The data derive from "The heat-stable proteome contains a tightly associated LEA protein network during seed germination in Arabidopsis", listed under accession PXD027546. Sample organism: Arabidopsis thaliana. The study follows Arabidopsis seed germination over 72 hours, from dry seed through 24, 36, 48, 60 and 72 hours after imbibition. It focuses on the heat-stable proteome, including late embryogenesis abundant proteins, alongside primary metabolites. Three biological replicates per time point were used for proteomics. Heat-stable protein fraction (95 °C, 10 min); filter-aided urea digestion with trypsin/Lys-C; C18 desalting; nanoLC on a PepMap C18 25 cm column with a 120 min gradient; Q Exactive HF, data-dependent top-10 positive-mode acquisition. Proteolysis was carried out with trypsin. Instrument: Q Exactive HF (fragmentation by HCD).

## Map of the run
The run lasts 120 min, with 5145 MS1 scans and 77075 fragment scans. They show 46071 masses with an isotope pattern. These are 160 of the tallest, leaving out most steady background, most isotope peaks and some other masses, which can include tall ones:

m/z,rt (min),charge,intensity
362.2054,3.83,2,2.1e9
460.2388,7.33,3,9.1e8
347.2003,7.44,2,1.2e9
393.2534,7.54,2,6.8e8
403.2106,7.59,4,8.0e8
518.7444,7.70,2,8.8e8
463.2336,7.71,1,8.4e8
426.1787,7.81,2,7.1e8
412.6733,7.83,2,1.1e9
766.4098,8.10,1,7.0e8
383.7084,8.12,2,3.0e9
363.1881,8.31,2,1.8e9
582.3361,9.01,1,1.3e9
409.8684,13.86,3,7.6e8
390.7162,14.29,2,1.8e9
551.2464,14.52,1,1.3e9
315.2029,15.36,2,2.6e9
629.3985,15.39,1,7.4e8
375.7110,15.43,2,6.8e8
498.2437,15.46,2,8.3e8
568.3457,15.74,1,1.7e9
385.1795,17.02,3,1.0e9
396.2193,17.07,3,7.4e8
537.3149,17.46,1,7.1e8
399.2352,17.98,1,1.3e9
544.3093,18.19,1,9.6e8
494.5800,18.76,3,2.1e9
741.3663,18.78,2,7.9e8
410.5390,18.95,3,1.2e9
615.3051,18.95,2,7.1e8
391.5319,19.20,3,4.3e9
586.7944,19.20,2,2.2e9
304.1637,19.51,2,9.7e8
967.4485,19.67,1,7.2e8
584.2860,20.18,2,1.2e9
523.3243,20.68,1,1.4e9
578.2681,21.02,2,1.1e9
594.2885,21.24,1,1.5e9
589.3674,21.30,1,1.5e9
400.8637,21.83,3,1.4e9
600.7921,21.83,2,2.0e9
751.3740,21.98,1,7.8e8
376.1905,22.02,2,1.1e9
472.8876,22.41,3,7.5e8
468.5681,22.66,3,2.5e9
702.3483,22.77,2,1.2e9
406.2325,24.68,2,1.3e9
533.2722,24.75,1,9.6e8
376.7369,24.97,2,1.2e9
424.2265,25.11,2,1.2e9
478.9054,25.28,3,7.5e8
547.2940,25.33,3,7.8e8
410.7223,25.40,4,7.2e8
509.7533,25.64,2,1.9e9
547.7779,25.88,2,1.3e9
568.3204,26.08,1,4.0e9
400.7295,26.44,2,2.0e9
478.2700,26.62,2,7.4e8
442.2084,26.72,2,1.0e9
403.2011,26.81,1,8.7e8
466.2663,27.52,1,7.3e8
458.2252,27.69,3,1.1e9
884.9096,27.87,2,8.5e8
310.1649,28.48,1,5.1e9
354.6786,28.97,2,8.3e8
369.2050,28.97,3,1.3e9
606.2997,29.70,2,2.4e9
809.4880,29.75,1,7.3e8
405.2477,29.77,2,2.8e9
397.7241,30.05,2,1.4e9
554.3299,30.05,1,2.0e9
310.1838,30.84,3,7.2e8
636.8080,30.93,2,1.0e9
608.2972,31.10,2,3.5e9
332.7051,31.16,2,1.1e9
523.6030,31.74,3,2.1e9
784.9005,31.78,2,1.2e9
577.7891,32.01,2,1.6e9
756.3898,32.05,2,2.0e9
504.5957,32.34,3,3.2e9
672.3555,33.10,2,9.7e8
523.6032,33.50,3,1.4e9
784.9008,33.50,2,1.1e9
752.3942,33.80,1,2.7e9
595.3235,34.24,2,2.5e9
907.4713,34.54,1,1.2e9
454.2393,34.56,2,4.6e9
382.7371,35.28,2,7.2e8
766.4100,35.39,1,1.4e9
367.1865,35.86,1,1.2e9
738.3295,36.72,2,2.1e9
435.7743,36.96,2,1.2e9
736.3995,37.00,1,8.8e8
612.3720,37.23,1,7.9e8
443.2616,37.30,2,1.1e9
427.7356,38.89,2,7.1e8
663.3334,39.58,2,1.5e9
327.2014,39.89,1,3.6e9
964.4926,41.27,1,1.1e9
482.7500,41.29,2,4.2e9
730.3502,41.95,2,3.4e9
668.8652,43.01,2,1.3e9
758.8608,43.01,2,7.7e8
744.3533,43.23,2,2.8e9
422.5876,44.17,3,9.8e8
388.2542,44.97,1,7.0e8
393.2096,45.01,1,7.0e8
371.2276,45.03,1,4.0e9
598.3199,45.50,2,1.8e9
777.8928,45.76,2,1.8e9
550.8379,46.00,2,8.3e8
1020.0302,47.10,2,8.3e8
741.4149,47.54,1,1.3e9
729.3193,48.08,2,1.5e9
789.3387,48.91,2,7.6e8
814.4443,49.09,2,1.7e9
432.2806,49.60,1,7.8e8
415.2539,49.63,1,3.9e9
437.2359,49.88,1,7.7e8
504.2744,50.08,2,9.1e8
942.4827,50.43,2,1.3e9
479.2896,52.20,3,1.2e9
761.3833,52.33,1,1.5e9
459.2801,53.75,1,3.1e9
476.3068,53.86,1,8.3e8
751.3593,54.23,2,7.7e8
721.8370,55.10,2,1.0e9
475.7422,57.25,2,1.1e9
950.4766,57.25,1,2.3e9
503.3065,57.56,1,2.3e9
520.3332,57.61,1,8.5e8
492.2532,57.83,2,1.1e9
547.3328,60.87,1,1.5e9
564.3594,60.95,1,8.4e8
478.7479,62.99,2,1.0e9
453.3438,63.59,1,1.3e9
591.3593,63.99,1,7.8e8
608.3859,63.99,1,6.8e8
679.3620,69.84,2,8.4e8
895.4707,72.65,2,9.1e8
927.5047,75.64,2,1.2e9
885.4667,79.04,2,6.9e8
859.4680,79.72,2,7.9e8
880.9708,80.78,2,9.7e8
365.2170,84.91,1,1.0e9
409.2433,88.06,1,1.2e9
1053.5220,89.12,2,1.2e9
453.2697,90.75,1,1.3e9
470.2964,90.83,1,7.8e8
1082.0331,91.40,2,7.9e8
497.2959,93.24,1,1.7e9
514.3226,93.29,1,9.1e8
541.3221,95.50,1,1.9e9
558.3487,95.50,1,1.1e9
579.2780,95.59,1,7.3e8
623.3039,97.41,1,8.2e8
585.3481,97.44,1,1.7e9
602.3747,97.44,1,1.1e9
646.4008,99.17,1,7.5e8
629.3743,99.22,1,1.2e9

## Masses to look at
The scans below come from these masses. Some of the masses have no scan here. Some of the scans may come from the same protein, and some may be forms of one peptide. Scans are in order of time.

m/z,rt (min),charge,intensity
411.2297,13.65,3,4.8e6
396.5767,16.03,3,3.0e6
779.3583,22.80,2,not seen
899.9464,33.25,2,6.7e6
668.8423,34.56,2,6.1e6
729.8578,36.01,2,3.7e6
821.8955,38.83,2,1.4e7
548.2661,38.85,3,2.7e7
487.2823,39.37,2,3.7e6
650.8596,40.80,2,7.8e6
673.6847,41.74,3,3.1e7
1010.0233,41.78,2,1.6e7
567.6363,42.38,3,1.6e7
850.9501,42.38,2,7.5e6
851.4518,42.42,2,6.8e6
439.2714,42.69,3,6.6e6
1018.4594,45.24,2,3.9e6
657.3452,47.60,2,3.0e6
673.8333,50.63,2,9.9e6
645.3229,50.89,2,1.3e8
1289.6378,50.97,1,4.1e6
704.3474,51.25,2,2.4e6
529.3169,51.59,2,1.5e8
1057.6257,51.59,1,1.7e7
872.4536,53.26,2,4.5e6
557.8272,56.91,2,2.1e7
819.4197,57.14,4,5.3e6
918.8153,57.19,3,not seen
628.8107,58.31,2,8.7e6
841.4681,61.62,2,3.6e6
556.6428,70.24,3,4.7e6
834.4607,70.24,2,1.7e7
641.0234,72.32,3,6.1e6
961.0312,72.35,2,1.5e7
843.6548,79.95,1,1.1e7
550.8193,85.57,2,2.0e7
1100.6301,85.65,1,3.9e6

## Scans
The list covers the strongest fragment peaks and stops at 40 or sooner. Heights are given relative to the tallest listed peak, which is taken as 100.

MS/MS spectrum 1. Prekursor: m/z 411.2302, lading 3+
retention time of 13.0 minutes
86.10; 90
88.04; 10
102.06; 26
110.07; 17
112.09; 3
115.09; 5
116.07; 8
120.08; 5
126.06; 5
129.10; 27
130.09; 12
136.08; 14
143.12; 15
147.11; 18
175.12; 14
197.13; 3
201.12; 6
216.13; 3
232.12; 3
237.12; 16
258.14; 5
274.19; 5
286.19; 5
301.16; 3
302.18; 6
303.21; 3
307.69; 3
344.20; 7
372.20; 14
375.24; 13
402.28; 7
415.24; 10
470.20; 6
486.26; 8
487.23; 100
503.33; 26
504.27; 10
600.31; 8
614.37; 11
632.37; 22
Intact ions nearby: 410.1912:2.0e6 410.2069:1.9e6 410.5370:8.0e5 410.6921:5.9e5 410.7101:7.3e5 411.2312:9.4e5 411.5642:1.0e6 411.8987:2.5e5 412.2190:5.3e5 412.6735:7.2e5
Fragment annotation:
86.10 → immonium L/I
88.04 → immonium D
102.06 → immonium E
112.09 → immonium R-NH3
129.10 → y1-H2O
130.09 → y1-NH3
147.11 → y1
201.12 → internal TV
286.19 → y2-NH3
301.16 → b3
303.21 → y2
307.69 → y5-H2O++
344.20 → a4
372.20 → b4
402.28 → y3
470.20 → b5-NH3
486.26 → y9-NH3++
487.23 → b5
503.33 → y4
600.31 → b6
614.37 → y5-H2O
632.37 → y5
Likeliest peptide: RSGADIETVRK (confidence 0.99)
Protein: Multiprotein-bridging factor 1b (MBF1B, Q9LXT3) (or a close relative)

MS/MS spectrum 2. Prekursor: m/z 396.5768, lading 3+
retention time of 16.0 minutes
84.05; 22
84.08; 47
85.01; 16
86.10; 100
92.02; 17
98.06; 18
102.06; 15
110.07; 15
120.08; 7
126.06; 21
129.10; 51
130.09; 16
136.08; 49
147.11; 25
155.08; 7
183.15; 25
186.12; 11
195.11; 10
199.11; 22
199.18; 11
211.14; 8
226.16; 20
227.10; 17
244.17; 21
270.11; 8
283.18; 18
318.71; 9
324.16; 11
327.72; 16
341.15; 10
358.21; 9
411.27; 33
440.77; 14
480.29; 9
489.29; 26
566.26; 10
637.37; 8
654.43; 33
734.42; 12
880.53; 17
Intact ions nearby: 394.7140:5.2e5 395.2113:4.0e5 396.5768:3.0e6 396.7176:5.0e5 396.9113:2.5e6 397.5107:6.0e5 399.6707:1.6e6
Fragment annotation:
84.05 → immonium E-H2O
84.08 → immonium K-NH3
86.10 → immonium L/I
102.06 → immonium E
129.10 → y1-H2O
130.09 → y1-NH3
147.11 → y1
183.15 → a2
211.14 → b2
226.16 → y2-H2O
244.17 → y2
324.16 → internal PPE
327.72 → y5++
411.27 → y3-H2O
440.77 → y7++
480.29 → y8-H2O++
489.29 → y8++
637.37 → internal PEPKK[Carbamidomethyl]
654.43 → y5
734.42 → internal PPEPKK[Carbamidomethyl]
880.53 → y7
Likeliest peptide: LPPPEPKK[Carbamidomethyl]PK (confidence 0.45); alternatively LPPPEPK[Carbamidomethyl]KPK (confidence 0.25)
Protein: 17.7 kDa class II heat shock protein (HSP17.7, O81822) (or a close relative), if the peptide is right

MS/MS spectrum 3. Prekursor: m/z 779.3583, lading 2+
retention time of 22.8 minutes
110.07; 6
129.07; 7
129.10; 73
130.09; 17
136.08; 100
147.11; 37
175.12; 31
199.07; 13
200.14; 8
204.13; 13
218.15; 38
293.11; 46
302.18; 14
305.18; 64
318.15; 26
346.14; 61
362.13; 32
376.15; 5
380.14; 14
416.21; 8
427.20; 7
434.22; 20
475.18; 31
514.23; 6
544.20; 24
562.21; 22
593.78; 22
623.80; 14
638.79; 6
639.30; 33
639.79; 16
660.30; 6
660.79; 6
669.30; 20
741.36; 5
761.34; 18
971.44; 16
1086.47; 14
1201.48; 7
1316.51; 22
Fragment annotation:
110.07 → immonium H
175.12 → y1
427.20 → y3
514.23 → y4
741.36 → y6
971.44 → y8
1086.47 → y9
1201.48 → y10
1316.51 → y11
Likeliest peptide: KLDDDTENLSHDR (confidence 0.90)
Protein: Multiprotein-bridging factor 1b (MBF1B, Q9LXT3)

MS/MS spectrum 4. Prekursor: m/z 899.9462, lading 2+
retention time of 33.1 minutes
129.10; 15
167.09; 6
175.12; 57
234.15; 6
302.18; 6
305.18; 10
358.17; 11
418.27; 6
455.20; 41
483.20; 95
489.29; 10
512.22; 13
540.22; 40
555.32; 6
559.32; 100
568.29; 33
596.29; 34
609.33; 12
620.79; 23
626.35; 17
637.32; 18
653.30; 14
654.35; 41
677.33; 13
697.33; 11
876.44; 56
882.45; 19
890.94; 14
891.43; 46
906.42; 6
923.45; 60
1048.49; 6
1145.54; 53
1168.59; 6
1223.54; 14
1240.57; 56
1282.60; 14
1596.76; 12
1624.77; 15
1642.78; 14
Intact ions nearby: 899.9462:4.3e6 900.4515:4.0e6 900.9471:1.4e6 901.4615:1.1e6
Fragment annotation:
175.12 → y1
358.17 → y3-NH3
559.32 → y5
620.79 → b12++
626.35 → a6
637.32 → b6-NH3
654.35 → b6
677.33 → b13++
876.44 → y8
890.94 → precursor-H2O++
891.43 → precursor-NH3++
906.42 → b9-NH3
923.45 → b9
1048.49 → y10
1145.54 → y11
1223.54 → b12-NH3
1240.57 → b12
1282.60 → y12
1624.77 → b16
1642.78 → y16
Likeliest peptide: RGGFVHPGDTTDLAAER (confidence 0.99)
Protein: Late embryogenesis abundant protein 31 (RAB28, Q9LJ97)

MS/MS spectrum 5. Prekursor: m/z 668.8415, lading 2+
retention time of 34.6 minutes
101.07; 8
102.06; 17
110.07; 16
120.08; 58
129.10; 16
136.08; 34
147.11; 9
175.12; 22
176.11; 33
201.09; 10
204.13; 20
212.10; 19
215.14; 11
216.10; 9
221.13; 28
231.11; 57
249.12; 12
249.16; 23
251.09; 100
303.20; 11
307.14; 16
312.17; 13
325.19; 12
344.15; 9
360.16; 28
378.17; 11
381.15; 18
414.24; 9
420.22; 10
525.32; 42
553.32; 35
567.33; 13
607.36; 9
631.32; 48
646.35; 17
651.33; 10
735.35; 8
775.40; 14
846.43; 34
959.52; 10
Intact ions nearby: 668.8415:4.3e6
Fragment annotation:
101.07 → immonium Q
102.06 → immonium E
120.08 → immonium F
129.10 → y1-H2O
147.11 → y1
204.13 → y2
221.13 → a2
231.11 → b2-H2O
249.12 → b2
303.20 → y3
360.16 → b3-H2O
378.17 → b3
414.24 → y4-NH3
646.35 → y6
775.40 → y7
846.43 → y8
959.52 → y9
Likeliest peptide: FTEIAESQQVGK (confidence 0.99)
Protein: Ran-binding protein 1 homolog c (RANBP1C, P92985)

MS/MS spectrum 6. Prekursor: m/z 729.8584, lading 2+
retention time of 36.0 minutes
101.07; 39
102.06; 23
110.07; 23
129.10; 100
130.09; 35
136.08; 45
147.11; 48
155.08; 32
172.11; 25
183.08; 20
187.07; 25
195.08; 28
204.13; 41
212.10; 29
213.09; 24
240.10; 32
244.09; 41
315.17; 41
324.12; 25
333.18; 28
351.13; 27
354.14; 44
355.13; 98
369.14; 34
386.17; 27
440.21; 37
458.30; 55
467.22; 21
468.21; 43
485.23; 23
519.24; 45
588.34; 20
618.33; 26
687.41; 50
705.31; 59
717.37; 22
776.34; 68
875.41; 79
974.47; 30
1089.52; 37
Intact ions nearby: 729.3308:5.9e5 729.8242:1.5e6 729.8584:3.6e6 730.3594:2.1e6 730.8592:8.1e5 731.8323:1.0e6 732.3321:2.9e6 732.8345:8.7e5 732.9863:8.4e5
Fragment annotation:
101.07 → a1
102.06 → immonium E
129.10 → y1-H2O
130.09 → y1-NH3
147.11 → y1
172.11 → a2
183.08 → b2-NH3
187.07 → internal GE
204.13 → y2
240.10 → b3-NH3
244.09 → internal AGD
315.17 → y3-H2O
333.18 → y3
354.14 → b4-H2O
355.13 → b4-NH3
467.22 → b5-H2O
468.21 → b5-NH3
485.23 → b5
519.24 → y5
705.31 → y7
776.34 → y8
875.41 → y9
974.47 → y10
Likeliest peptide: QAGDLVVAGEGEEGK (confidence 0.99)
Protein: Cytochrome c-type biogenesis protein (AT9943_LOCUS1315, A0A7G2DQU8)

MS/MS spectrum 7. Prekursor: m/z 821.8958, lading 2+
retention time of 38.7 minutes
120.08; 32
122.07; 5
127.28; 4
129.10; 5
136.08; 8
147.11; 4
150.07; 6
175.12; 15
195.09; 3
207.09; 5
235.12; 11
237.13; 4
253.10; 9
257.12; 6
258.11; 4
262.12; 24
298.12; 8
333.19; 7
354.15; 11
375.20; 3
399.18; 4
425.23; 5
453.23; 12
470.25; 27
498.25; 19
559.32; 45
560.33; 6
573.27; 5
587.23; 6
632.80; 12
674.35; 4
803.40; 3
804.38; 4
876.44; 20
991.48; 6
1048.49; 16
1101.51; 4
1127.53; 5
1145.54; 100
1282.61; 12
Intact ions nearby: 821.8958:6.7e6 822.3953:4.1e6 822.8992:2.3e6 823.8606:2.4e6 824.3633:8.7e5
Compared with scan 4, this peptide measures about 156.10 Da lighter. Shared peaks include scan 4's y1, y5, y8, y10, y11 and y12. Shifted by that mass: scan 4's b6 to 498.25 (b5 here).
Fragment annotation:
120.08 → immonium F
175.12 → y1
235.12 → internal HP
237.13 → internal VH
262.12 → b3
375.20 → y3
470.25 → a5
498.25 → b5
559.32 → y5
573.27 → y11++
587.23 → internal PGDTTD
632.80 → y12-H2O++
674.35 → y6
876.44 → y8
991.48 → y9
1048.49 → y10
1127.53 → y11-H2O
1145.54 → y11
1282.61 → y12
Likeliest peptide: GGFVHPGDTTDLAAER (confidence 0.99)
Protein: Late embryogenesis abundant protein 31 (RAB28, Q9LJ97)

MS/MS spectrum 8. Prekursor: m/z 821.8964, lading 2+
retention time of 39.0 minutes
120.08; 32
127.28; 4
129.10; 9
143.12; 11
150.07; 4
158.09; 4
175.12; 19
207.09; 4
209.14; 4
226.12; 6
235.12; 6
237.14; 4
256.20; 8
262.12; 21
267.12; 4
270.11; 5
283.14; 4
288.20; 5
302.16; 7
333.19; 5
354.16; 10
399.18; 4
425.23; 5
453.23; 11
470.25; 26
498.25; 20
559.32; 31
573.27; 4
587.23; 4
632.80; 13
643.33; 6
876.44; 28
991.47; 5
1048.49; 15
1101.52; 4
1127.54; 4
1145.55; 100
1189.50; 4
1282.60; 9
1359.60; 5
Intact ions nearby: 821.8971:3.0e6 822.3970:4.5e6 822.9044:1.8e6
The same precursor as scan 7 and at about the same time. Shared peaks include that scan's y1, y5, y8, y9, y10, y11, y11++ and y12.
Fragment annotation:
120.08 → immonium F
158.09 → y1-NH3
175.12 → y1
209.14 → internal VH-CO
235.12 → internal HP
237.14 → internal VH
262.12 → b3
270.11 → internal PGD
470.25 → a5
498.25 → b5
559.32 → y5
573.27 → y11++
587.23 → internal PGDTTD
632.80 → y12-H2O++
876.44 → y8
991.47 → y9
1048.49 → y10
1127.54 → y11-H2O
1145.55 → y11
1282.60 → y12
Likeliest peptide: GGFVHPGDTTDLAAER (confidence 0.99)
Protein: Late embryogenesis abundant protein 31 (RAB28, Q9LJ97)

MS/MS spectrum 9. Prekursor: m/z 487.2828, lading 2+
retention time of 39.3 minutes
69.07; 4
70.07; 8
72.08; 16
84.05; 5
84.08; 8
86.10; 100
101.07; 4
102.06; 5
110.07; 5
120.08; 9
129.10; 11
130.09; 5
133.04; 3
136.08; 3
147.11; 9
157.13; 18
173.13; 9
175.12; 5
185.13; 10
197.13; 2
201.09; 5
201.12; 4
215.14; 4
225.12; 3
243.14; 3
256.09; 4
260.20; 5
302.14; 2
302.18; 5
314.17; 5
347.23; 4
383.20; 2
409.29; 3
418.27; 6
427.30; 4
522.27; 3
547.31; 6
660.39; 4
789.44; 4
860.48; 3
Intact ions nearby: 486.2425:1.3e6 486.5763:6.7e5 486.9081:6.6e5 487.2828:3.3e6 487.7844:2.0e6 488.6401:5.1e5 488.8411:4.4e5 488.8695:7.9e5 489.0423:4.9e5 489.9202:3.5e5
Fragment annotation:
84.05 → immonium E-H2O
84.08 → immonium K-NH3
86.10 → immonium L/I
102.06 → immonium E
129.10 → y1-H2O
130.09 → y1-NH3
147.11 → y1
157.13 → a2
185.13 → b2
201.09 → internal AE
201.12 → y4-NH3++
215.14 → internal EI-CO
225.12 → internal EI-H2O
243.14 → internal EI
260.20 → y2
314.17 → b3
347.23 → y3
418.27 → y4
547.31 → y5
660.39 → y6
789.44 → y7
860.48 → y8
Likeliest peptide: IAEIEASLK (confidence 0.99)
Protein: GrpE protein homolog (EMB1241, Q9XQC7)

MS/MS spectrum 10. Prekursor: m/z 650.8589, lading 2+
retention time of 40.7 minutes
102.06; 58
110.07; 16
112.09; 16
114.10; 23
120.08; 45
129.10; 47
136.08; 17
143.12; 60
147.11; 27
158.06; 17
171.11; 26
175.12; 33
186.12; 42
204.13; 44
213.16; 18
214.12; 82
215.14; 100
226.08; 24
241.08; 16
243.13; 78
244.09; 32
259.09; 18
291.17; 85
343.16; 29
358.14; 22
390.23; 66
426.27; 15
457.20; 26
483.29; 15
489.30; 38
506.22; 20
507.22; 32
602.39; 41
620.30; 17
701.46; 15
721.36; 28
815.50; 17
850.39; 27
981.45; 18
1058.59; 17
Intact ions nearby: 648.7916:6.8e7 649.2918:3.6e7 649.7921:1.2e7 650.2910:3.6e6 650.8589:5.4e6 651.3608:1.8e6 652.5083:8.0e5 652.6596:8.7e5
Fragment annotation:
102.06 → immonium E
129.10 → y1-H2O
147.11 → y1
186.12 → y2-H2O
204.13 → y2
215.14 → a2
243.13 → b2
291.17 → y3
343.16 → internal ENV
358.14 → internal NEN
390.23 → y4
426.27 → internal NVLV
457.20 → internal NENV
489.30 → y5
602.39 → y6
701.46 → y7
815.50 → y8
1058.59 → y10
Likeliest peptide: IENENVLVVSGK (confidence 0.99)
Protein: 17.7 kDa class II heat shock protein (HSP17.7, O81822)

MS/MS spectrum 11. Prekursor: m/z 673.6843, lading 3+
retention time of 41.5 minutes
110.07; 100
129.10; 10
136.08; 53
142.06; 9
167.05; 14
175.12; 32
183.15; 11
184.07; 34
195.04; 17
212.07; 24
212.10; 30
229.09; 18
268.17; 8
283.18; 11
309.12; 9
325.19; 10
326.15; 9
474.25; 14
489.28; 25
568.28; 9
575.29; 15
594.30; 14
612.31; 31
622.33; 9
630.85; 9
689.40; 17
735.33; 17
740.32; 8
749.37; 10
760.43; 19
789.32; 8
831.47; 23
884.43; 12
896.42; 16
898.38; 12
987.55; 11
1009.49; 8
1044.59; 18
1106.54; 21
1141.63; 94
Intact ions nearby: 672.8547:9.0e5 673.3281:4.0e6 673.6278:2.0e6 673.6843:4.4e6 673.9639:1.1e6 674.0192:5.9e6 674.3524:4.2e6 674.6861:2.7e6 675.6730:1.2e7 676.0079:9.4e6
Fragment annotation:
110.07 → immonium H
175.12 → y1
212.07 → b2-NH3
212.10 → internal NP
229.09 → b2
309.12 → b3-NH3
325.19 → internal PNL
326.15 → b3
489.28 → y5
630.85 → y14-H2O++
689.40 → y7
760.43 → y8
831.47 → y9
987.55 → y11
1044.59 → y12
1141.63 → y13
Likeliest peptide: NNPNLSTHPGGVAASITAAAR (confidence 0.99)
Protein: Late embryogenesis abundant protein 31 (RAB28, Q9LJ97)

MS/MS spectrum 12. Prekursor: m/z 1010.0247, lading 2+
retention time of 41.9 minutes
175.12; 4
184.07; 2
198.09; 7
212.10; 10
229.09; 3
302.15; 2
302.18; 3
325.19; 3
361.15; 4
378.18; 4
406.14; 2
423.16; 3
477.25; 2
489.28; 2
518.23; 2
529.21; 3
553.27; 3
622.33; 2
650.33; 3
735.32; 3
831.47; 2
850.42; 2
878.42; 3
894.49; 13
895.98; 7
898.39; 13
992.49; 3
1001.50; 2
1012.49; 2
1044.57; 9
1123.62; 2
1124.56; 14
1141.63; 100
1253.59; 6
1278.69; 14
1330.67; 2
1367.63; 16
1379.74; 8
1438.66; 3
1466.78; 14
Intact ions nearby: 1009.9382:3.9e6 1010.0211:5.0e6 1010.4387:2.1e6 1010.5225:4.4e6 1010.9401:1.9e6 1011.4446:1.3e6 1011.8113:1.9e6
Same neutral mass as scan 11, at another charge and at about the same time. Recurring here: that scan's b2, y1, y5, y9, y12 and y13.
Fragment annotation:
175.12 → y1
212.10 → internal NP
229.09 → b2
325.19 → internal PNL
423.16 → b4-NH3
489.28 → y5
553.27 → b5
650.33 → internal PNLSTH
831.47 → y9
850.42 → a8
878.42 → b8
895.98 → y19++
1001.50 → precursor-NH3++
1044.57 → y12
1123.62 → y13-H2O
1141.63 → y13
1278.69 → y14
1330.67 → b14
1379.74 → y15
1466.78 → y16
Likeliest peptide: NNPNLSTHPGGVAASITAAAR (confidence 0.99)
Protein: Late embryogenesis abundant protein 31 (RAB28, Q9LJ97)

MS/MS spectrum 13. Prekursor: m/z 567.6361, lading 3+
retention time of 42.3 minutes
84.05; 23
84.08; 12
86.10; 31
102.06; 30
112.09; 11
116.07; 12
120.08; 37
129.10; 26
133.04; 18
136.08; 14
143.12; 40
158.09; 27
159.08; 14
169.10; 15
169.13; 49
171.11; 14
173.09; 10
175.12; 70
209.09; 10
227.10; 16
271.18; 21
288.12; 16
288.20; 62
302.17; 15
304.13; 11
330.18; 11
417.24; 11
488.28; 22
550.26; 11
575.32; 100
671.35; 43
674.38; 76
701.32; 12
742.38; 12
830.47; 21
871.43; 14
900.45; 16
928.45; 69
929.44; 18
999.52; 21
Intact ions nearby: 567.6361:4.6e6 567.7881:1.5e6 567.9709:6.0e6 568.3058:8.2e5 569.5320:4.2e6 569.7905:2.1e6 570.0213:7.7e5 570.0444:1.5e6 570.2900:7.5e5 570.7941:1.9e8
Fragment annotation:
84.05 → immonium E-H2O
86.10 → immonium L/I
102.06 → immonium E
112.09 → immonium R-NH3
143.12 → a2
158.09 → y1-NH3
159.08 → internal SA
171.11 → b2
175.12 → y1
271.18 → y2-NH3
288.12 → internal SAE
288.20 → y2
417.24 → y3
488.28 → y4
575.32 → y5
671.35 → b6
674.38 → y6
742.38 → b7
830.47 → y8
871.43 → b8
900.45 → a9
928.45 → b9
Likeliest peptide: AVTRQDAEGVVSAELR (confidence 0.99)
Protein: Late embryogenesis abundant protein 31 (RAB28, Q9LJ97)

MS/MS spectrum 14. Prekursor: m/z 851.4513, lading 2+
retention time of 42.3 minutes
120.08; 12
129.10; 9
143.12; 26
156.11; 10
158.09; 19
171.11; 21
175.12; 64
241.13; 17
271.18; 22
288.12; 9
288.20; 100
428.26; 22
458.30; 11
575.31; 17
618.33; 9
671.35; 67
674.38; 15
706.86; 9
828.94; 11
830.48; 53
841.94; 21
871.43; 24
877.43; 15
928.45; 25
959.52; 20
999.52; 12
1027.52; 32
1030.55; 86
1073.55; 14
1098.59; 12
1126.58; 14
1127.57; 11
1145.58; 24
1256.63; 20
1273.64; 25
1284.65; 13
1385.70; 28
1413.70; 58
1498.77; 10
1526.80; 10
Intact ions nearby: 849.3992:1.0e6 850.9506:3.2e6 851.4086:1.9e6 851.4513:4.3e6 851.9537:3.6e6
Fragment annotation:
143.12 → a2
158.09 → y1-NH3
171.11 → b2
175.12 → y1
271.18 → y2-NH3
288.12 → internal SAE
288.20 → y2
428.26 → b4
575.31 → y5
671.35 → b6
674.38 → y6
706.86 → y13-NH3++
830.48 → y8
841.94 → precursor-H2O++
871.43 → b8
928.45 → b9
959.52 → y9
999.52 → a10
1027.52 → b10
1030.55 → y10
1098.59 → a11
1126.58 → b11
1127.57 → y11-H2O
1145.58 → y11
1273.64 → y12
1284.65 → b13
1385.70 → a14
1413.70 → b14
Likeliest peptide: AVTRQDAEGVVSAELR as its M+1 isotope (confidence 0.99)
Protein: Late embryogenesis abundant protein 31 (RAB28, Q9LJ97)

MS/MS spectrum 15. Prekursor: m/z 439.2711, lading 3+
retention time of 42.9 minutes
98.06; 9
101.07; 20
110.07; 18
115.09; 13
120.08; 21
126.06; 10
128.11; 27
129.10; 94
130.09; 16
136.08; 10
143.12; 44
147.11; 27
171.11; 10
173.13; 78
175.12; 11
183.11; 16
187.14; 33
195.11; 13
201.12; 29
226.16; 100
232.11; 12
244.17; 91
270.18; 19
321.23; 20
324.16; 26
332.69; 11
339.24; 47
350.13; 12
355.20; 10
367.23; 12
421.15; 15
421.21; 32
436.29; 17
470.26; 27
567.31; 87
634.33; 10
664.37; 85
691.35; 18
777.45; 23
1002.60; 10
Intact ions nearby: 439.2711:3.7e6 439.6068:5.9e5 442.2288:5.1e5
Fragment annotation:
129.10 → y1-H2O
130.09 → y1-NH3
147.11 → y1
173.13 → a2
183.11 → b2-H2O
195.11 → internal PP
201.12 → b2
226.16 → y2-H2O
244.17 → y2
270.18 → b5++
324.16 → internal PPE
332.69 → y6++
339.24 → internal IPK
355.20 → y3-H2O
421.21 → internal PPPE
436.29 → internal PKLP
470.26 → y4
567.31 → y5
664.37 → y6
777.45 → y7
1002.60 → y9
Likeliest peptide: VTIPKLPPPEPK (confidence 0.99)
Protein: 17.7 kDa class II heat shock protein (HSP17.7, O81822)

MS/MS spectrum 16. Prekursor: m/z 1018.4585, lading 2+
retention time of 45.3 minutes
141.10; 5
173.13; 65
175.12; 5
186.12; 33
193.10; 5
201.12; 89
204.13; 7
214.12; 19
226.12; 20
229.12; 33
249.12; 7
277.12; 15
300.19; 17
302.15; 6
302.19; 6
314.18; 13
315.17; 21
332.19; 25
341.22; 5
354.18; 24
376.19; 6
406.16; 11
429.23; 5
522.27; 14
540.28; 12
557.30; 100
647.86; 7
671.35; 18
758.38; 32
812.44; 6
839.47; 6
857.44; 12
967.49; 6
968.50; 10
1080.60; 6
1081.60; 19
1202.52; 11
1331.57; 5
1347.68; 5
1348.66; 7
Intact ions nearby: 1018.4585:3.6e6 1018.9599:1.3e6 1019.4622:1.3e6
Fragment annotation:
173.13 → a2
186.12 → y2-H2O
201.12 → b2
204.13 → y2
226.12 → internal PQ
229.12 → internal VE
249.12 → internal EF-CO
277.12 → internal EF
300.19 → b3
314.18 → y3-H2O
315.17 → y3-NH3
332.19 → y3
354.18 → internal PQQ
376.19 → internal VEF
406.16 → internal EFE
429.23 → b4
540.28 → y5-NH3
557.30 → y5
671.35 → y6
758.38 → y7
857.44 → y8
1202.52 → y11
1331.57 → y12
Likeliest peptide: TVVEFEEDDDVSNPQQGK (confidence 0.99)
Protein: 2S seed storage protein 5 (SESA5, Q9FH31)

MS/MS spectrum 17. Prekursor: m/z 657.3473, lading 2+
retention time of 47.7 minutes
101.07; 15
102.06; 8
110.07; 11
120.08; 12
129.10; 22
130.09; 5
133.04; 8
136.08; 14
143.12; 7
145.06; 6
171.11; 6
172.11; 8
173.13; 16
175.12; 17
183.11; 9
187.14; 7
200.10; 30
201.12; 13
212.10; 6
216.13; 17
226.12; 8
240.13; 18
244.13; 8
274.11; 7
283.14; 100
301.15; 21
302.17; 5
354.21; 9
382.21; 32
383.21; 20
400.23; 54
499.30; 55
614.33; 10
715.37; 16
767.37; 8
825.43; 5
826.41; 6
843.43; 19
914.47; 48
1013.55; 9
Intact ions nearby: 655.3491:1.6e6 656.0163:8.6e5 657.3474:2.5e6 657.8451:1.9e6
Fragment annotation:
101.07 → immonium Q
143.12 → internal VA-CO
171.11 → internal VA
172.11 → a2
173.13 → internal VT-CO
175.12 → y1
183.11 → internal VT-H2O
200.10 → b2
201.12 → internal VT
226.12 → internal PGA
283.14 → b3-H2O
301.15 → b3
382.21 → b4-H2O
383.21 → y4-NH3
400.23 → y4
499.30 → y5
614.33 → y6
715.37 → y7
825.43 → y8-H2O
826.41 → y8-NH3
843.43 → y8
Likeliest peptide: [Carbamyl]-GVTVAQTDVPGAR (confidence 0.85)
Protein: Late embryogenesis abundant protein 31 (RAB28, Q9LJ97)

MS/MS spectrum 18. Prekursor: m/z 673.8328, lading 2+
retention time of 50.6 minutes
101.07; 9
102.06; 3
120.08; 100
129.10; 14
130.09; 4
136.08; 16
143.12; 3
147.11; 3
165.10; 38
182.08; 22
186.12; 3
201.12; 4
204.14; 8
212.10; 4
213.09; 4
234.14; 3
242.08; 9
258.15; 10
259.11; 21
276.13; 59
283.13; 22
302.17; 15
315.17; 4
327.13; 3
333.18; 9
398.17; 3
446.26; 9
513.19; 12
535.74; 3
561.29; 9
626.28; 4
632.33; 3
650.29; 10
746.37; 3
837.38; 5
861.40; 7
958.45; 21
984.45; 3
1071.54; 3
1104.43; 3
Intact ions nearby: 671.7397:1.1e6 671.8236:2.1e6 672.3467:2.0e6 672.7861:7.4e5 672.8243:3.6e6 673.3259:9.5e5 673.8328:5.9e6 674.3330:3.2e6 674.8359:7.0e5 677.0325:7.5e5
Fragment annotation:
101.07 → immonium Q
120.08 → immonium F
129.10 → y1-H2O
130.09 → y1-NH3
147.11 → y1
213.09 → internal PD
259.11 → b2-NH3
276.13 → b2
315.17 → y2-H2O
327.13 → internal PDN
333.18 → y2
398.17 → internal PDNA
446.26 → y3
513.19 → internal PDNAD
561.29 → y4
626.28 → internal PDNADL
632.33 → y5
746.37 → y6
861.40 → y7
958.45 → y8
1071.54 → y9
Likeliest peptide: FQLPDNADLE[Carbamidomethyl]K (confidence 0.75)
Protein: 17.7 kDa class II heat shock protein (HSP17.7, O81822), if the peptide is right

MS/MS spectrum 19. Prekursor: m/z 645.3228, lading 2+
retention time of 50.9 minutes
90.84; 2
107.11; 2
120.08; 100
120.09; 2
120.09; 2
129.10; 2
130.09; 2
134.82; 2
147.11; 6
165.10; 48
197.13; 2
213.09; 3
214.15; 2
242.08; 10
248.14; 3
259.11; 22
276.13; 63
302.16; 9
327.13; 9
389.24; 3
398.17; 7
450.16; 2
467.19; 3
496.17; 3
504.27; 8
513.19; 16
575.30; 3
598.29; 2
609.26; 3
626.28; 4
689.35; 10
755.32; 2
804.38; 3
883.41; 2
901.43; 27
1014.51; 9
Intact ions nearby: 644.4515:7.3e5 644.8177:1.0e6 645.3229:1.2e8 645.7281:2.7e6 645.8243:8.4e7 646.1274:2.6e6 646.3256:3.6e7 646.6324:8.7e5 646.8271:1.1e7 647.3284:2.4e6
Fragment annotation:
120.08 → immonium F
129.10 → y1-H2O
130.09 → y1-NH3
147.11 → y1
213.09 → internal PD
248.14 → a2
259.11 → b2-NH3
276.13 → b2
327.13 → internal PDN
389.24 → y3
398.17 → internal PDNA
504.27 → y4
513.19 → internal PDNAD
575.30 → y5
626.28 → internal PDNADL
689.35 → y6
804.38 → y7
901.43 → y8
Likeliest peptide: FQLPDNADLEK (confidence 0.99)
Protein: 17.7 kDa class II heat shock protein (HSP17.7, O81822)

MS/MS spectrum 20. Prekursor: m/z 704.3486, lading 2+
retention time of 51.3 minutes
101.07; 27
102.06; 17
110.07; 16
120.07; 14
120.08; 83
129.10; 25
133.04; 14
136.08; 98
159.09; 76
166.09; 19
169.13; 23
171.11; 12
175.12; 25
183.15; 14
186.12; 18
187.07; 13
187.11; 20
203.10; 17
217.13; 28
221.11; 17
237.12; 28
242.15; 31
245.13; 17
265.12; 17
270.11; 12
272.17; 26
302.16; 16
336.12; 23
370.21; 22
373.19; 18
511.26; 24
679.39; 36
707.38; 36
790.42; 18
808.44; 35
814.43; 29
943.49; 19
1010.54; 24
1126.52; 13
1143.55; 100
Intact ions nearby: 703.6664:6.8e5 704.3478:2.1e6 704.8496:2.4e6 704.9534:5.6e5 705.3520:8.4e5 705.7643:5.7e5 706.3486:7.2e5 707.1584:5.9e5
Fragment annotation:
101.07 → immonium Q
102.06 → immonium E
120.08 → immonium F
136.08 → immonium Y
166.09 → y1
336.12 → internal YGD
511.26 → b4
679.39 → a6
707.38 → b6
790.42 → b7-H2O
808.44 → b7
1126.52 → b10-NH3
1143.55 → b10
Likeliest peptide: RPQEPVTYGDVF (confidence 0.85)
Protein: Late embryogenesis abundant protein 31 (RAB28, Q9LJ97)

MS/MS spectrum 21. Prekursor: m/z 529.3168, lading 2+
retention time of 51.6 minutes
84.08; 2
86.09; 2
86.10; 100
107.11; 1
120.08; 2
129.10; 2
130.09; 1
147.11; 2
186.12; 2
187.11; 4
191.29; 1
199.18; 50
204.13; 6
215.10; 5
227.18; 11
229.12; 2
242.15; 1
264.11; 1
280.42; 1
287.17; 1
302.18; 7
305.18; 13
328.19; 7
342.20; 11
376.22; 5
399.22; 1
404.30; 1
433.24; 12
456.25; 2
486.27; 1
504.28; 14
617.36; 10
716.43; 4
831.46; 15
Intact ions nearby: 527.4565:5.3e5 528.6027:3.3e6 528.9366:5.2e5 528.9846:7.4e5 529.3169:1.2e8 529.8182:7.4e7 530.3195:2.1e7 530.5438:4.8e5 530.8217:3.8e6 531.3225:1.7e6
Fragment annotation:
84.08 → immonium K-NH3
86.10 → immonium L/I
129.10 → y1-H2O
130.09 → y1-NH3
147.11 → y1
186.12 → y2-H2O
187.11 → y2-NH3
199.18 → a2
204.13 → y2
215.10 → internal DV
227.18 → b2
229.12 → internal ID
242.15 → internal LAG
287.17 → y3-H2O
305.18 → y3
328.19 → internal IDV
342.20 → b3
376.22 → y4
399.22 → internal DVLA
433.24 → y5
486.27 → y6-H2O
504.28 → y6
617.36 → y7
716.43 → y8
831.46 → y9
Likeliest peptide: LIDVLAGATGK (confidence 0.99)
Protein: Late embryogenesis abundant protein 31 (RAB28, Q9LJ97)

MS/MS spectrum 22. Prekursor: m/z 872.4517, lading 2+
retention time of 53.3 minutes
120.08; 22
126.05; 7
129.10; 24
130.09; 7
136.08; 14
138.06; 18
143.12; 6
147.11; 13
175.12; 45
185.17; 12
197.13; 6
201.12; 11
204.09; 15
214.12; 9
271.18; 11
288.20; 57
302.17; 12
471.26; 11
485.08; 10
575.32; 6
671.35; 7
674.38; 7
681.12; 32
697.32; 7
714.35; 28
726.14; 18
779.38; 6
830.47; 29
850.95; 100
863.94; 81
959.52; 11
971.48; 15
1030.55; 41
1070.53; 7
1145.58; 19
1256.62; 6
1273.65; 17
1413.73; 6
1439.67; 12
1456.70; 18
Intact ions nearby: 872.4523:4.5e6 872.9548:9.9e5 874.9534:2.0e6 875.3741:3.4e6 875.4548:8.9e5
Compared with scan 13, this peptide measures about 43.00 Da heavier. Shared peaks include scan 13's y1, y2, y5, y6 and y8. Shifted by that mass: scan 13's b2 to 214.12, b6 to 714.35.
Fragment annotation:
175.12 → y1
201.12 → internal VT
214.12 → b2
271.18 → y2-NH3
288.20 → y2
471.26 → b4
575.32 → y5
674.38 → y6
697.32 → b6-NH3
714.35 → b6
830.47 → y8
863.94 → precursor-NH3++
959.52 → y9
1030.55 → y10
1070.53 → b10
1145.58 → y11
1256.62 → b12
1273.65 → y12
1439.67 → b14-NH3
1456.70 → b14
Likeliest peptide: [Carbamyl]-AVTRQDAEGVVSAELR (confidence 0.90)
Protein: Late embryogenesis abundant protein 31 (RAB28, Q9LJ97)

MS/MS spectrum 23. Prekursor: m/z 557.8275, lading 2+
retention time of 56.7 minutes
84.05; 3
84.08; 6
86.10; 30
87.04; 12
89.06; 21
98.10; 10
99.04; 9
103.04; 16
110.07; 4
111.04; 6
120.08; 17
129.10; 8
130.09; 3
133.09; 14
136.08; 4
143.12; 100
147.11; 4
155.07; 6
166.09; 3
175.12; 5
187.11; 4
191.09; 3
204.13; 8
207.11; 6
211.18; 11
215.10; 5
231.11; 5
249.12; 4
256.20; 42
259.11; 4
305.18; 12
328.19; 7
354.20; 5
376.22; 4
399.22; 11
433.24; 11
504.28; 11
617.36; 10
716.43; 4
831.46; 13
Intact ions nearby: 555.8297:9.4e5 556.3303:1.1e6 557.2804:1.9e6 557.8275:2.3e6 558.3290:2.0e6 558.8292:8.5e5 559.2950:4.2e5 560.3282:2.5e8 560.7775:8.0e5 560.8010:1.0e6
Relative to scan 21, the neutral mass is about 57.02 Da heavier. Recurring here: scan 21's y2, y3, y4, y5, y6, y7, y8 and y9. Shifted by that mass: that scan's b3 to 399.22.
Fragment annotation:
84.08 → immonium K-NH3
86.10 → immonium L/I
129.10 → y1-H2O
130.09 → y1-NH3
143.12 → a1
147.11 → y1
187.11 → y2-NH3
204.13 → y2
215.10 → internal DV
256.20 → a2
305.18 → y3
328.19 → internal IDV
376.22 → y4
399.22 → b3
433.24 → y5
504.28 → y6
617.36 → y7
716.43 → y8
831.46 → y9
Likeliest peptide: [Carbamidomethyl]-LIDVLAGATGK (confidence 0.75)
Protein: Late embryogenesis abundant protein 31 (RAB28, Q9LJ97), if the peptide is right

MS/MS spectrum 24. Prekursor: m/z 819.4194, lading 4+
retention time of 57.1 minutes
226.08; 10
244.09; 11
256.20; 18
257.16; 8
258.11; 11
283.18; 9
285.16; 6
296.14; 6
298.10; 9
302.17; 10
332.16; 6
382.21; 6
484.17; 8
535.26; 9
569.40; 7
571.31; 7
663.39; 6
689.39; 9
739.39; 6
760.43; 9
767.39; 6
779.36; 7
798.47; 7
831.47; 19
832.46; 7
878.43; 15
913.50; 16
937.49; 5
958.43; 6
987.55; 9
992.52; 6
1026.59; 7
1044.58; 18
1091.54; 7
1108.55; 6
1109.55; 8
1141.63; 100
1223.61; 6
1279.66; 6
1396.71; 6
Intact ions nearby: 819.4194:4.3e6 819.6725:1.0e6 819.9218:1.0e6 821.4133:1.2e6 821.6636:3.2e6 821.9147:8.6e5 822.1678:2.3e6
Fragment annotation:
226.08 → b2-H2O
244.09 → b2
258.11 → internal AEG
285.16 → internal GGVA
298.10 → b3-NH3
302.17 → internal LST
382.21 → internal PGGVA
484.17 → b5-NH3
689.39 → y7
760.43 → y8
831.47 → y9
913.50 → y10-NH3
987.55 → y11
1044.58 → y12
1141.63 → y13
1279.66 → y26-NH3++
Likeliest peptide: QDAEGVVSAELRNNPNLSTHPGGVAASITAAAR as its M+1 isotope (confidence 0.50)
Protein: Late embryogenesis abundant protein 31 (RAB28, Q9LJ97), if the peptide is right

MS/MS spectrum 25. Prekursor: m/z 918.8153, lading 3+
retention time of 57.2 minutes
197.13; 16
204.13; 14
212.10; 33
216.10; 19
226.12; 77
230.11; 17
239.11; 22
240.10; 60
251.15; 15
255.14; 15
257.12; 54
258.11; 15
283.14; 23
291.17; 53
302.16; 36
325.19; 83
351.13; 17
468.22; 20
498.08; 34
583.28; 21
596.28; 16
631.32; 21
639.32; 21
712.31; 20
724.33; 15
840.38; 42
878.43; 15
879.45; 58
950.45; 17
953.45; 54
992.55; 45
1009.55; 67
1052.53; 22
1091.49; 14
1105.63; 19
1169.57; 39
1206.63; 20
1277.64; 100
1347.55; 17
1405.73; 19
Fragment annotation:
197.13 → b2-H2O
204.13 → y2
212.10 → internal TQ-H2O
216.10 → internal QS
226.12 → internal PQ
230.11 → internal TQ
240.10 → internal QE-H2O
251.15 → internal HL
258.11 → internal QE
283.14 → y5-H2O++
291.17 → y3
325.19 → b3-H2O
468.22 → y8-H2O++
583.28 → y5
639.32 → y11++
712.31 → y6
840.38 → y7
879.45 → b8
953.45 → y8
992.55 → b9
1052.53 → y9
1105.63 → b10
1206.63 → y21++
1277.64 → y11
1405.73 → y12
Likeliest peptide: LTQSQLAHLIN[Deamidated]EKPQVIQEYESGK (confidence 0.90)
Protein: Multiprotein-bridging factor 1b (MBF1B, Q9LXT3)

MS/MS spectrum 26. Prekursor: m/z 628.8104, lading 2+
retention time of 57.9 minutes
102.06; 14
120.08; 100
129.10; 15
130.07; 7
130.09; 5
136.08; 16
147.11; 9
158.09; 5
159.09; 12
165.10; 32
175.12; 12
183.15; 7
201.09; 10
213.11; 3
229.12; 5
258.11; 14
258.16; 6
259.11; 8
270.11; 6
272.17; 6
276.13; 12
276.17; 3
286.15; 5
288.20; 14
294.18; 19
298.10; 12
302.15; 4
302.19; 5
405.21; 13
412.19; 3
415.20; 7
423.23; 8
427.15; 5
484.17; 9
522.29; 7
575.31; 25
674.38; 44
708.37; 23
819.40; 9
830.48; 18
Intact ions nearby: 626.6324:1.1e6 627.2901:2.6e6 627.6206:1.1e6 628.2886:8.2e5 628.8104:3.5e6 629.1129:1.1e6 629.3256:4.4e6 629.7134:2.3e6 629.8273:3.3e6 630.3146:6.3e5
Relative to scan 13, this peptide measures about 444.28 Da lighter. The peaks in common include scan 13's y1, y2, y5, y6 and y8. Moved by the same mass: that scan's b7 to 298.10 (b3 here), b8 to 427.15 (b4 here), b9 to 484.17 (b5 here).
Fragment annotation:
102.06 → immonium E
158.09 → y1-NH3
175.12 → y1
258.11 → internal AEG
270.11 → a3
288.20 → y2
298.10 → b3
427.15 → b4
484.17 → b5
575.31 → y5
674.38 → y6
830.48 → y8
Likeliest peptide: [Gln->pyro-Glu]-QDAEGVVSAELR (confidence 0.99)
Protein: Late embryogenesis abundant protein 31 (RAB28, Q9LJ97)

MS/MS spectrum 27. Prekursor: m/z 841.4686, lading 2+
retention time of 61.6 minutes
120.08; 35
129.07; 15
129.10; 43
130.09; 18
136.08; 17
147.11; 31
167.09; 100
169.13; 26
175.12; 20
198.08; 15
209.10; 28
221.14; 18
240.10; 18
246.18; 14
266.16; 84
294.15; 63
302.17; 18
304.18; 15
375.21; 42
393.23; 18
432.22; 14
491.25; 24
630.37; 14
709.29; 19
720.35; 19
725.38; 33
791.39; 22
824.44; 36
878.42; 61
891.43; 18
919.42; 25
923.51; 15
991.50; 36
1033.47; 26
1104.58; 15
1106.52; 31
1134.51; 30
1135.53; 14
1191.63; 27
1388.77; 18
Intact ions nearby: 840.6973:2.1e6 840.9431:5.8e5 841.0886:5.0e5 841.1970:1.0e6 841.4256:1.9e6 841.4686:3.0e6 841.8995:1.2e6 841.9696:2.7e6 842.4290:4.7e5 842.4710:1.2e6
Fragment annotation:
120.08 → immonium F
129.10 → y1-H2O
130.09 → y1-NH3
147.11 → y1
167.09 → a1
246.18 → y2
266.16 → a2
294.15 → b2
375.21 → b3-H2O
393.23 → b3
432.22 → internal VFGQ
630.37 → y6
725.38 → b6
824.44 → b7
923.51 → b8
1388.77 → y13
Likeliest peptide: H[Carbamidomethyl]VVFGQVVEGLDVVK (confidence 0.65)
Protein: Peptidyl-prolyl cis-trans isomerase CYP19-2 (CYP19-2, Q9SKQ0) (or a close relative), if the peptide is right

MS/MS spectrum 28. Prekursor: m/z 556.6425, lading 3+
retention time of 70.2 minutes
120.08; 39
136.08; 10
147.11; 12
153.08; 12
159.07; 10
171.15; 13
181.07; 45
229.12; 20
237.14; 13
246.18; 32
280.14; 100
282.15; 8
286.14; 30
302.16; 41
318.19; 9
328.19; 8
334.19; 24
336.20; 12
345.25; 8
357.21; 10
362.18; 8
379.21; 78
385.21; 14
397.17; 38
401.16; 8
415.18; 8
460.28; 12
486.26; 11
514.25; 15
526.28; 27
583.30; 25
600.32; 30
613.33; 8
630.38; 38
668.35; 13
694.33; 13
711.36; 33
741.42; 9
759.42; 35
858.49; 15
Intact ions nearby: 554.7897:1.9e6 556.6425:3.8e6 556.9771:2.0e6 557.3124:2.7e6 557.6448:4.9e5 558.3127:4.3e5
Fragment annotation:
120.08 → immonium F
147.11 → y1
153.08 → a1
181.07 → b1
229.12 → internal VE
246.18 → y2
280.14 → b2
286.14 → internal VEG
345.25 → y3
379.21 → b3
385.21 → internal VVEG
415.18 → internal EGLD
460.28 → y4
526.28 → b4
583.30 → b5
630.38 → y6
694.33 → b6-NH3
711.36 → b6
741.42 → y7-H2O
759.42 → y7
858.49 → y8
Likeliest peptide: [Carbamyl]-HVVFGQVVEGLDVVK (confidence 0.90)
Protein: Peptidyl-prolyl cis-trans isomerase CYP19-2 (CYP19-2, Q9SKQ0) (or a close relative)

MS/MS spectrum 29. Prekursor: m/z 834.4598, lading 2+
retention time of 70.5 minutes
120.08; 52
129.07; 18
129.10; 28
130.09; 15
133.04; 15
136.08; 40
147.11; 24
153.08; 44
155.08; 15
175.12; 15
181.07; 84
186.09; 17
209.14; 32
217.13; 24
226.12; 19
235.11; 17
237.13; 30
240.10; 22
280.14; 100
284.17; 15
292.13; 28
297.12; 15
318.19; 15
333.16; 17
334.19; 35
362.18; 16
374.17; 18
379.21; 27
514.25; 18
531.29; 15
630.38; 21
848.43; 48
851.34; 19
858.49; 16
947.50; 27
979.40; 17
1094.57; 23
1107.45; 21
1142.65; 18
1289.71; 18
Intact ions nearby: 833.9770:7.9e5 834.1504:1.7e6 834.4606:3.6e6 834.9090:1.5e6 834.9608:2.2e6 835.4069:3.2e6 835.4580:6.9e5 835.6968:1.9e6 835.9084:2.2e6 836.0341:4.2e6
The same neutral mass as scan 28, in a different charge state and at about the same time. Shared peaks include that scan's b1, b2, b3, y1, y6 and y8.
Fragment annotation:
120.08 → immonium F
129.10 → y1-H2O
130.09 → y1-NH3
147.11 → y1
153.08 → a1
181.07 → b1
280.14 → b2
333.16 → internal FGQ
379.21 → b3
630.38 → y6
858.49 → y8
1142.65 → y11
1289.71 → y12
Likeliest peptide: [Carbamyl]-HVVFGQVVEGLDVVK (confidence 0.85)
Protein: Peptidyl-prolyl cis-trans isomerase CYP19-2 (CYP19-2, Q9SKQ0) (or a close relative)

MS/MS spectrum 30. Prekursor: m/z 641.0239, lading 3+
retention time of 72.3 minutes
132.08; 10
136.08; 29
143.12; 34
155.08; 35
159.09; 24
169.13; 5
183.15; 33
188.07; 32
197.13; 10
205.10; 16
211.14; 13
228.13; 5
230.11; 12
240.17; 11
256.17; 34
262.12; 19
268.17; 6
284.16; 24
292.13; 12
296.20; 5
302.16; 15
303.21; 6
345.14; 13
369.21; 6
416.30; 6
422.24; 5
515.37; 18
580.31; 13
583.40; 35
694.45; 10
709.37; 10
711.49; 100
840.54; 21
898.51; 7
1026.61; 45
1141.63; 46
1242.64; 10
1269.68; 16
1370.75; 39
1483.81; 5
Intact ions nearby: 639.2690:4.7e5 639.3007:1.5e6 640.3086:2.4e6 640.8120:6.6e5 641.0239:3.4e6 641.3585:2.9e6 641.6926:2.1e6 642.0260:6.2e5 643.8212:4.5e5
Fragment annotation:
155.08 → internal GP
159.09 → immonium W
169.13 → internal PV-CO
183.15 → internal PI-CO
197.13 → internal PV
211.14 → internal PI
228.13 → internal GIG
230.11 → internal TQ
256.17 → a3
268.17 → internal IGP
284.16 → b3
296.20 → internal PVV
303.21 → y2
345.14 → internal TQD
369.21 → internal GPIT
416.30 → y3
515.37 → y4
694.45 → y6-NH3
711.49 → y6
840.54 → y7
1026.61 → y8
1141.63 → y9
1269.68 → y10
1370.75 → y11
1483.81 → y12
Likeliest peptide: [Acetyl]-AGIGPITQDWEPVVIRK (confidence 0.99)
Protein: Multiprotein-bridging factor 1b (MBF1B, Q9LXT3) (or a close relative)

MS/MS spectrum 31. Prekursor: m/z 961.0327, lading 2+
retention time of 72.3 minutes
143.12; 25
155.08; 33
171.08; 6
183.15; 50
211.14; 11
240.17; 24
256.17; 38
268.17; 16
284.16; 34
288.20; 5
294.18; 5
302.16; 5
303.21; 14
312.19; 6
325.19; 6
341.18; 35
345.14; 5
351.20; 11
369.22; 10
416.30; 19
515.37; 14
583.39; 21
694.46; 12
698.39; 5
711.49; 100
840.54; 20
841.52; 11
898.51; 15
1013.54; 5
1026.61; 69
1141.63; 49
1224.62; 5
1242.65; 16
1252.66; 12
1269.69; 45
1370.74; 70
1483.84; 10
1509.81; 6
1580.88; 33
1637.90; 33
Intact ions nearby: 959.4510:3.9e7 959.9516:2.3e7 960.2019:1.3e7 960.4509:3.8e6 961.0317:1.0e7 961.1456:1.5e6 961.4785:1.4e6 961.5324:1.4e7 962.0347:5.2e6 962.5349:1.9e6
Same neutral mass as scan 30, at another charge and at about the same time. The peaks in common include that scan's y3, y4, y6, y7, y8, y9, y10 and y11.
Fragment annotation:
155.08 → internal GP
171.08 → b2
183.15 → internal PI-CO
211.14 → internal PI
256.17 → a3
268.17 → internal IGP
284.16 → b3
294.18 → internal PIT-H2O
303.21 → y2
312.19 → internal PIT
325.19 → internal GIGP
341.18 → b4
345.14 → internal TQD
369.22 → internal GPIT
416.30 → y3
515.37 → y4
694.46 → y6-NH3
711.49 → y6
840.54 → y7
1026.61 → y8
1141.63 → y9
1252.66 → y10-NH3
1269.69 → y10
1370.74 → y11
1580.88 → y13
1637.90 → y14
Likeliest peptide: [Acetyl]-AGIGPITQDWEPVVIRK (confidence 0.99)
Protein: Multiprotein-bridging factor 1b (MBF1B, Q9LXT3) (or a close relative)

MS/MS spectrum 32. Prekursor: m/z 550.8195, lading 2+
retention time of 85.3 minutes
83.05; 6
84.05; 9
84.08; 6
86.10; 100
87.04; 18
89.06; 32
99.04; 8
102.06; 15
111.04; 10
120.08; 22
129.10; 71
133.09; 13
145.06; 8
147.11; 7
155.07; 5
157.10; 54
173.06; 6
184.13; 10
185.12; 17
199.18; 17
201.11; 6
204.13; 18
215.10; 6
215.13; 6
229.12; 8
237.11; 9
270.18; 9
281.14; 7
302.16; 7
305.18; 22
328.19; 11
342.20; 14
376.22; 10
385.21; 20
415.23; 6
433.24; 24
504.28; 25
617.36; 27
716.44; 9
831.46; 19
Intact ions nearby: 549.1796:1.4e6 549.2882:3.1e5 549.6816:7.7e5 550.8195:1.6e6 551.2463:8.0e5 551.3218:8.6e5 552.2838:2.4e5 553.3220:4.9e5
Relative to scan 21, this peptide measures about 43.01 Da heavier. Recurring here: that scan's y2, y3, y4, y5, y6, y7, y8 and y9. Moved by the same mass: scan 21's b2 to 270.18, b3 to 385.21.
Fragment annotation:
84.08 → immonium K-NH3
86.10 → immonium L/I
129.10 → a1
147.11 → y1
157.10 → b1
204.13 → y2
215.10 → internal DV
229.12 → internal ID
270.18 → b2
305.18 → y3
328.19 → internal IDV
376.22 → y4
385.21 → b3
415.23 → y5-H2O
433.24 → y5
504.28 → y6
617.36 → y7
716.44 → y8
831.46 → y9
Likeliest peptide: [Carbamyl]-LIDVLAGATGK (confidence 0.90)
Protein: Late embryogenesis abundant protein 31 (RAB28, Q9LJ97)

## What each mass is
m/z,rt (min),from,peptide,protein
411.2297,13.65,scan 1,RSGADIETVRK,MBF1B (or a close relative)
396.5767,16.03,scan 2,LPPPEPKK[Carbamidomethyl]PK (only a guess),"HSP17.7 (or a close relative), if the peptide is right"
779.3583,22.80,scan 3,KLDDDTENLSHDR,MBF1B
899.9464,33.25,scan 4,RGGFVHPGDTTDLAAER,RAB28
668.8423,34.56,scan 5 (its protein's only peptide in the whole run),FTEIAESQQVGK,RANBP1C (rests on one peptide)
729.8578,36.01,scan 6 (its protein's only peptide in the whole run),QAGDLVVAGEGEEGK,Cytochrome c-type biogenesis protein (A0A7G2DQU8) (rests on one peptide)
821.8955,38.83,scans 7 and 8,GGFVHPGDTTDLAAER,RAB28
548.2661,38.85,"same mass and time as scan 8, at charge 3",GGFVHPGDTTDLAAER,RAB28
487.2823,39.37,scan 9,IAEIEASLK,GrpE protein homolog (Q9XQC7)
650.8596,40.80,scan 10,IENENVLVVSGK,HSP17.7
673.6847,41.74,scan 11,NNPNLSTHPGGVAASITAAAR,RAB28
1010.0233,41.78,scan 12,NNPNLSTHPGGVAASITAAAR,RAB28
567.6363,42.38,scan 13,AVTRQDAEGVVSAELR,RAB28
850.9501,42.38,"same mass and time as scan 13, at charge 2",AVTRQDAEGVVSAELR,RAB28
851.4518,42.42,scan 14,AVTRQDAEGVVSAELR as its M+1 isotope,RAB28
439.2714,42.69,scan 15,VTIPKLPPPEPK,HSP17.7
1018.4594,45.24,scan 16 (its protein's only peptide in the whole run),TVVEFEEDDDVSNPQQGK,SESA5 (rests on one peptide)
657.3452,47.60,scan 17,[Carbamyl]-GVTVAQTDVPGAR,RAB28
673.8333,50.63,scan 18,FQLPDNADLE[Carbamidomethyl]K (uncertain),"HSP17.7, if the peptide is right"
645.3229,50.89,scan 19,FQLPDNADLEK,HSP17.7
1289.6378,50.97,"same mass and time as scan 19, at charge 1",FQLPDNADLEK,HSP17.7
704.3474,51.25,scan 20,RPQEPVTYGDVF,RAB28
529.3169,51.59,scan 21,LIDVLAGATGK,RAB28
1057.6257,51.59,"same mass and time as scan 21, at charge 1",LIDVLAGATGK,RAB28
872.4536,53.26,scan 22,[Carbamyl]-AVTRQDAEGVVSAELR,RAB28
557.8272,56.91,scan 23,[Carbamidomethyl]-LIDVLAGATGK (uncertain),"RAB28, if the peptide is right"
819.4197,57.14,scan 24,QDAEGVVSAELRNNPNLSTHPGGVAASITAAAR as its M+1 isotope (only a guess),"RAB28, if the peptide is right"
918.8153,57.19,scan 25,LTQSQLAHLIN[Deamidated]EKPQVIQEYESGK,MBF1B
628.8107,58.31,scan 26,[Gln->pyro-Glu]-QDAEGVVSAELR,RAB28
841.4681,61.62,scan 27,H[Carbamidomethyl]VVFGQVVEGLDVVK (uncertain),"CYP19-2 (or a close relative), if the peptide is right"
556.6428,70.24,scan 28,[Carbamyl]-HVVFGQVVEGLDVVK,CYP19-2 (or a close relative)
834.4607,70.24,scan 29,[Carbamyl]-HVVFGQVVEGLDVVK,CYP19-2 (or a close relative)
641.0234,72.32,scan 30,[Acetyl]-AGIGPITQDWEPVVIRK,MBF1B (or a close relative)
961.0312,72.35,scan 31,[Acetyl]-AGIGPITQDWEPVVIRK,MBF1B (or a close relative)
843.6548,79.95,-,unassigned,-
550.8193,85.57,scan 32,[Carbamyl]-LIDVLAGATGK,RAB28
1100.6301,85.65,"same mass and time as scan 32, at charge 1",[Carbamyl]-LIDVLAGATGK,RAB28

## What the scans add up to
- Scans 1, 3, 25, 30 and 31: 4 peptides of Multiprotein-bridging factor 1b (MBF1B, Q9LXT3). These scans cover residues 2-18, 37-47, 66-78 and 96-119 of its 142 residues. 2 of the peptides could also come from a close relative.
- Scans 4, 7, 8, 11, 12, 13, 14, 17, 20, 21, 22, 26 and 32: 8 peptides of Late embryogenesis abundant protein 31 (RAB28, Q9LJ97). These scans cover residues 9-20, 68-97, 203-213 and 219-255 of its 262 residues. Scans 23 and 24 may belong here too.
- Scans 10, 15 and 19: 3 peptides of 17.7 kDa class II heat shock protein (HSP17.7, O81822). These scans cover residues 75-86, 113-123 and 135-146 of its 156 residues. Scans 2 and 18 may belong here too.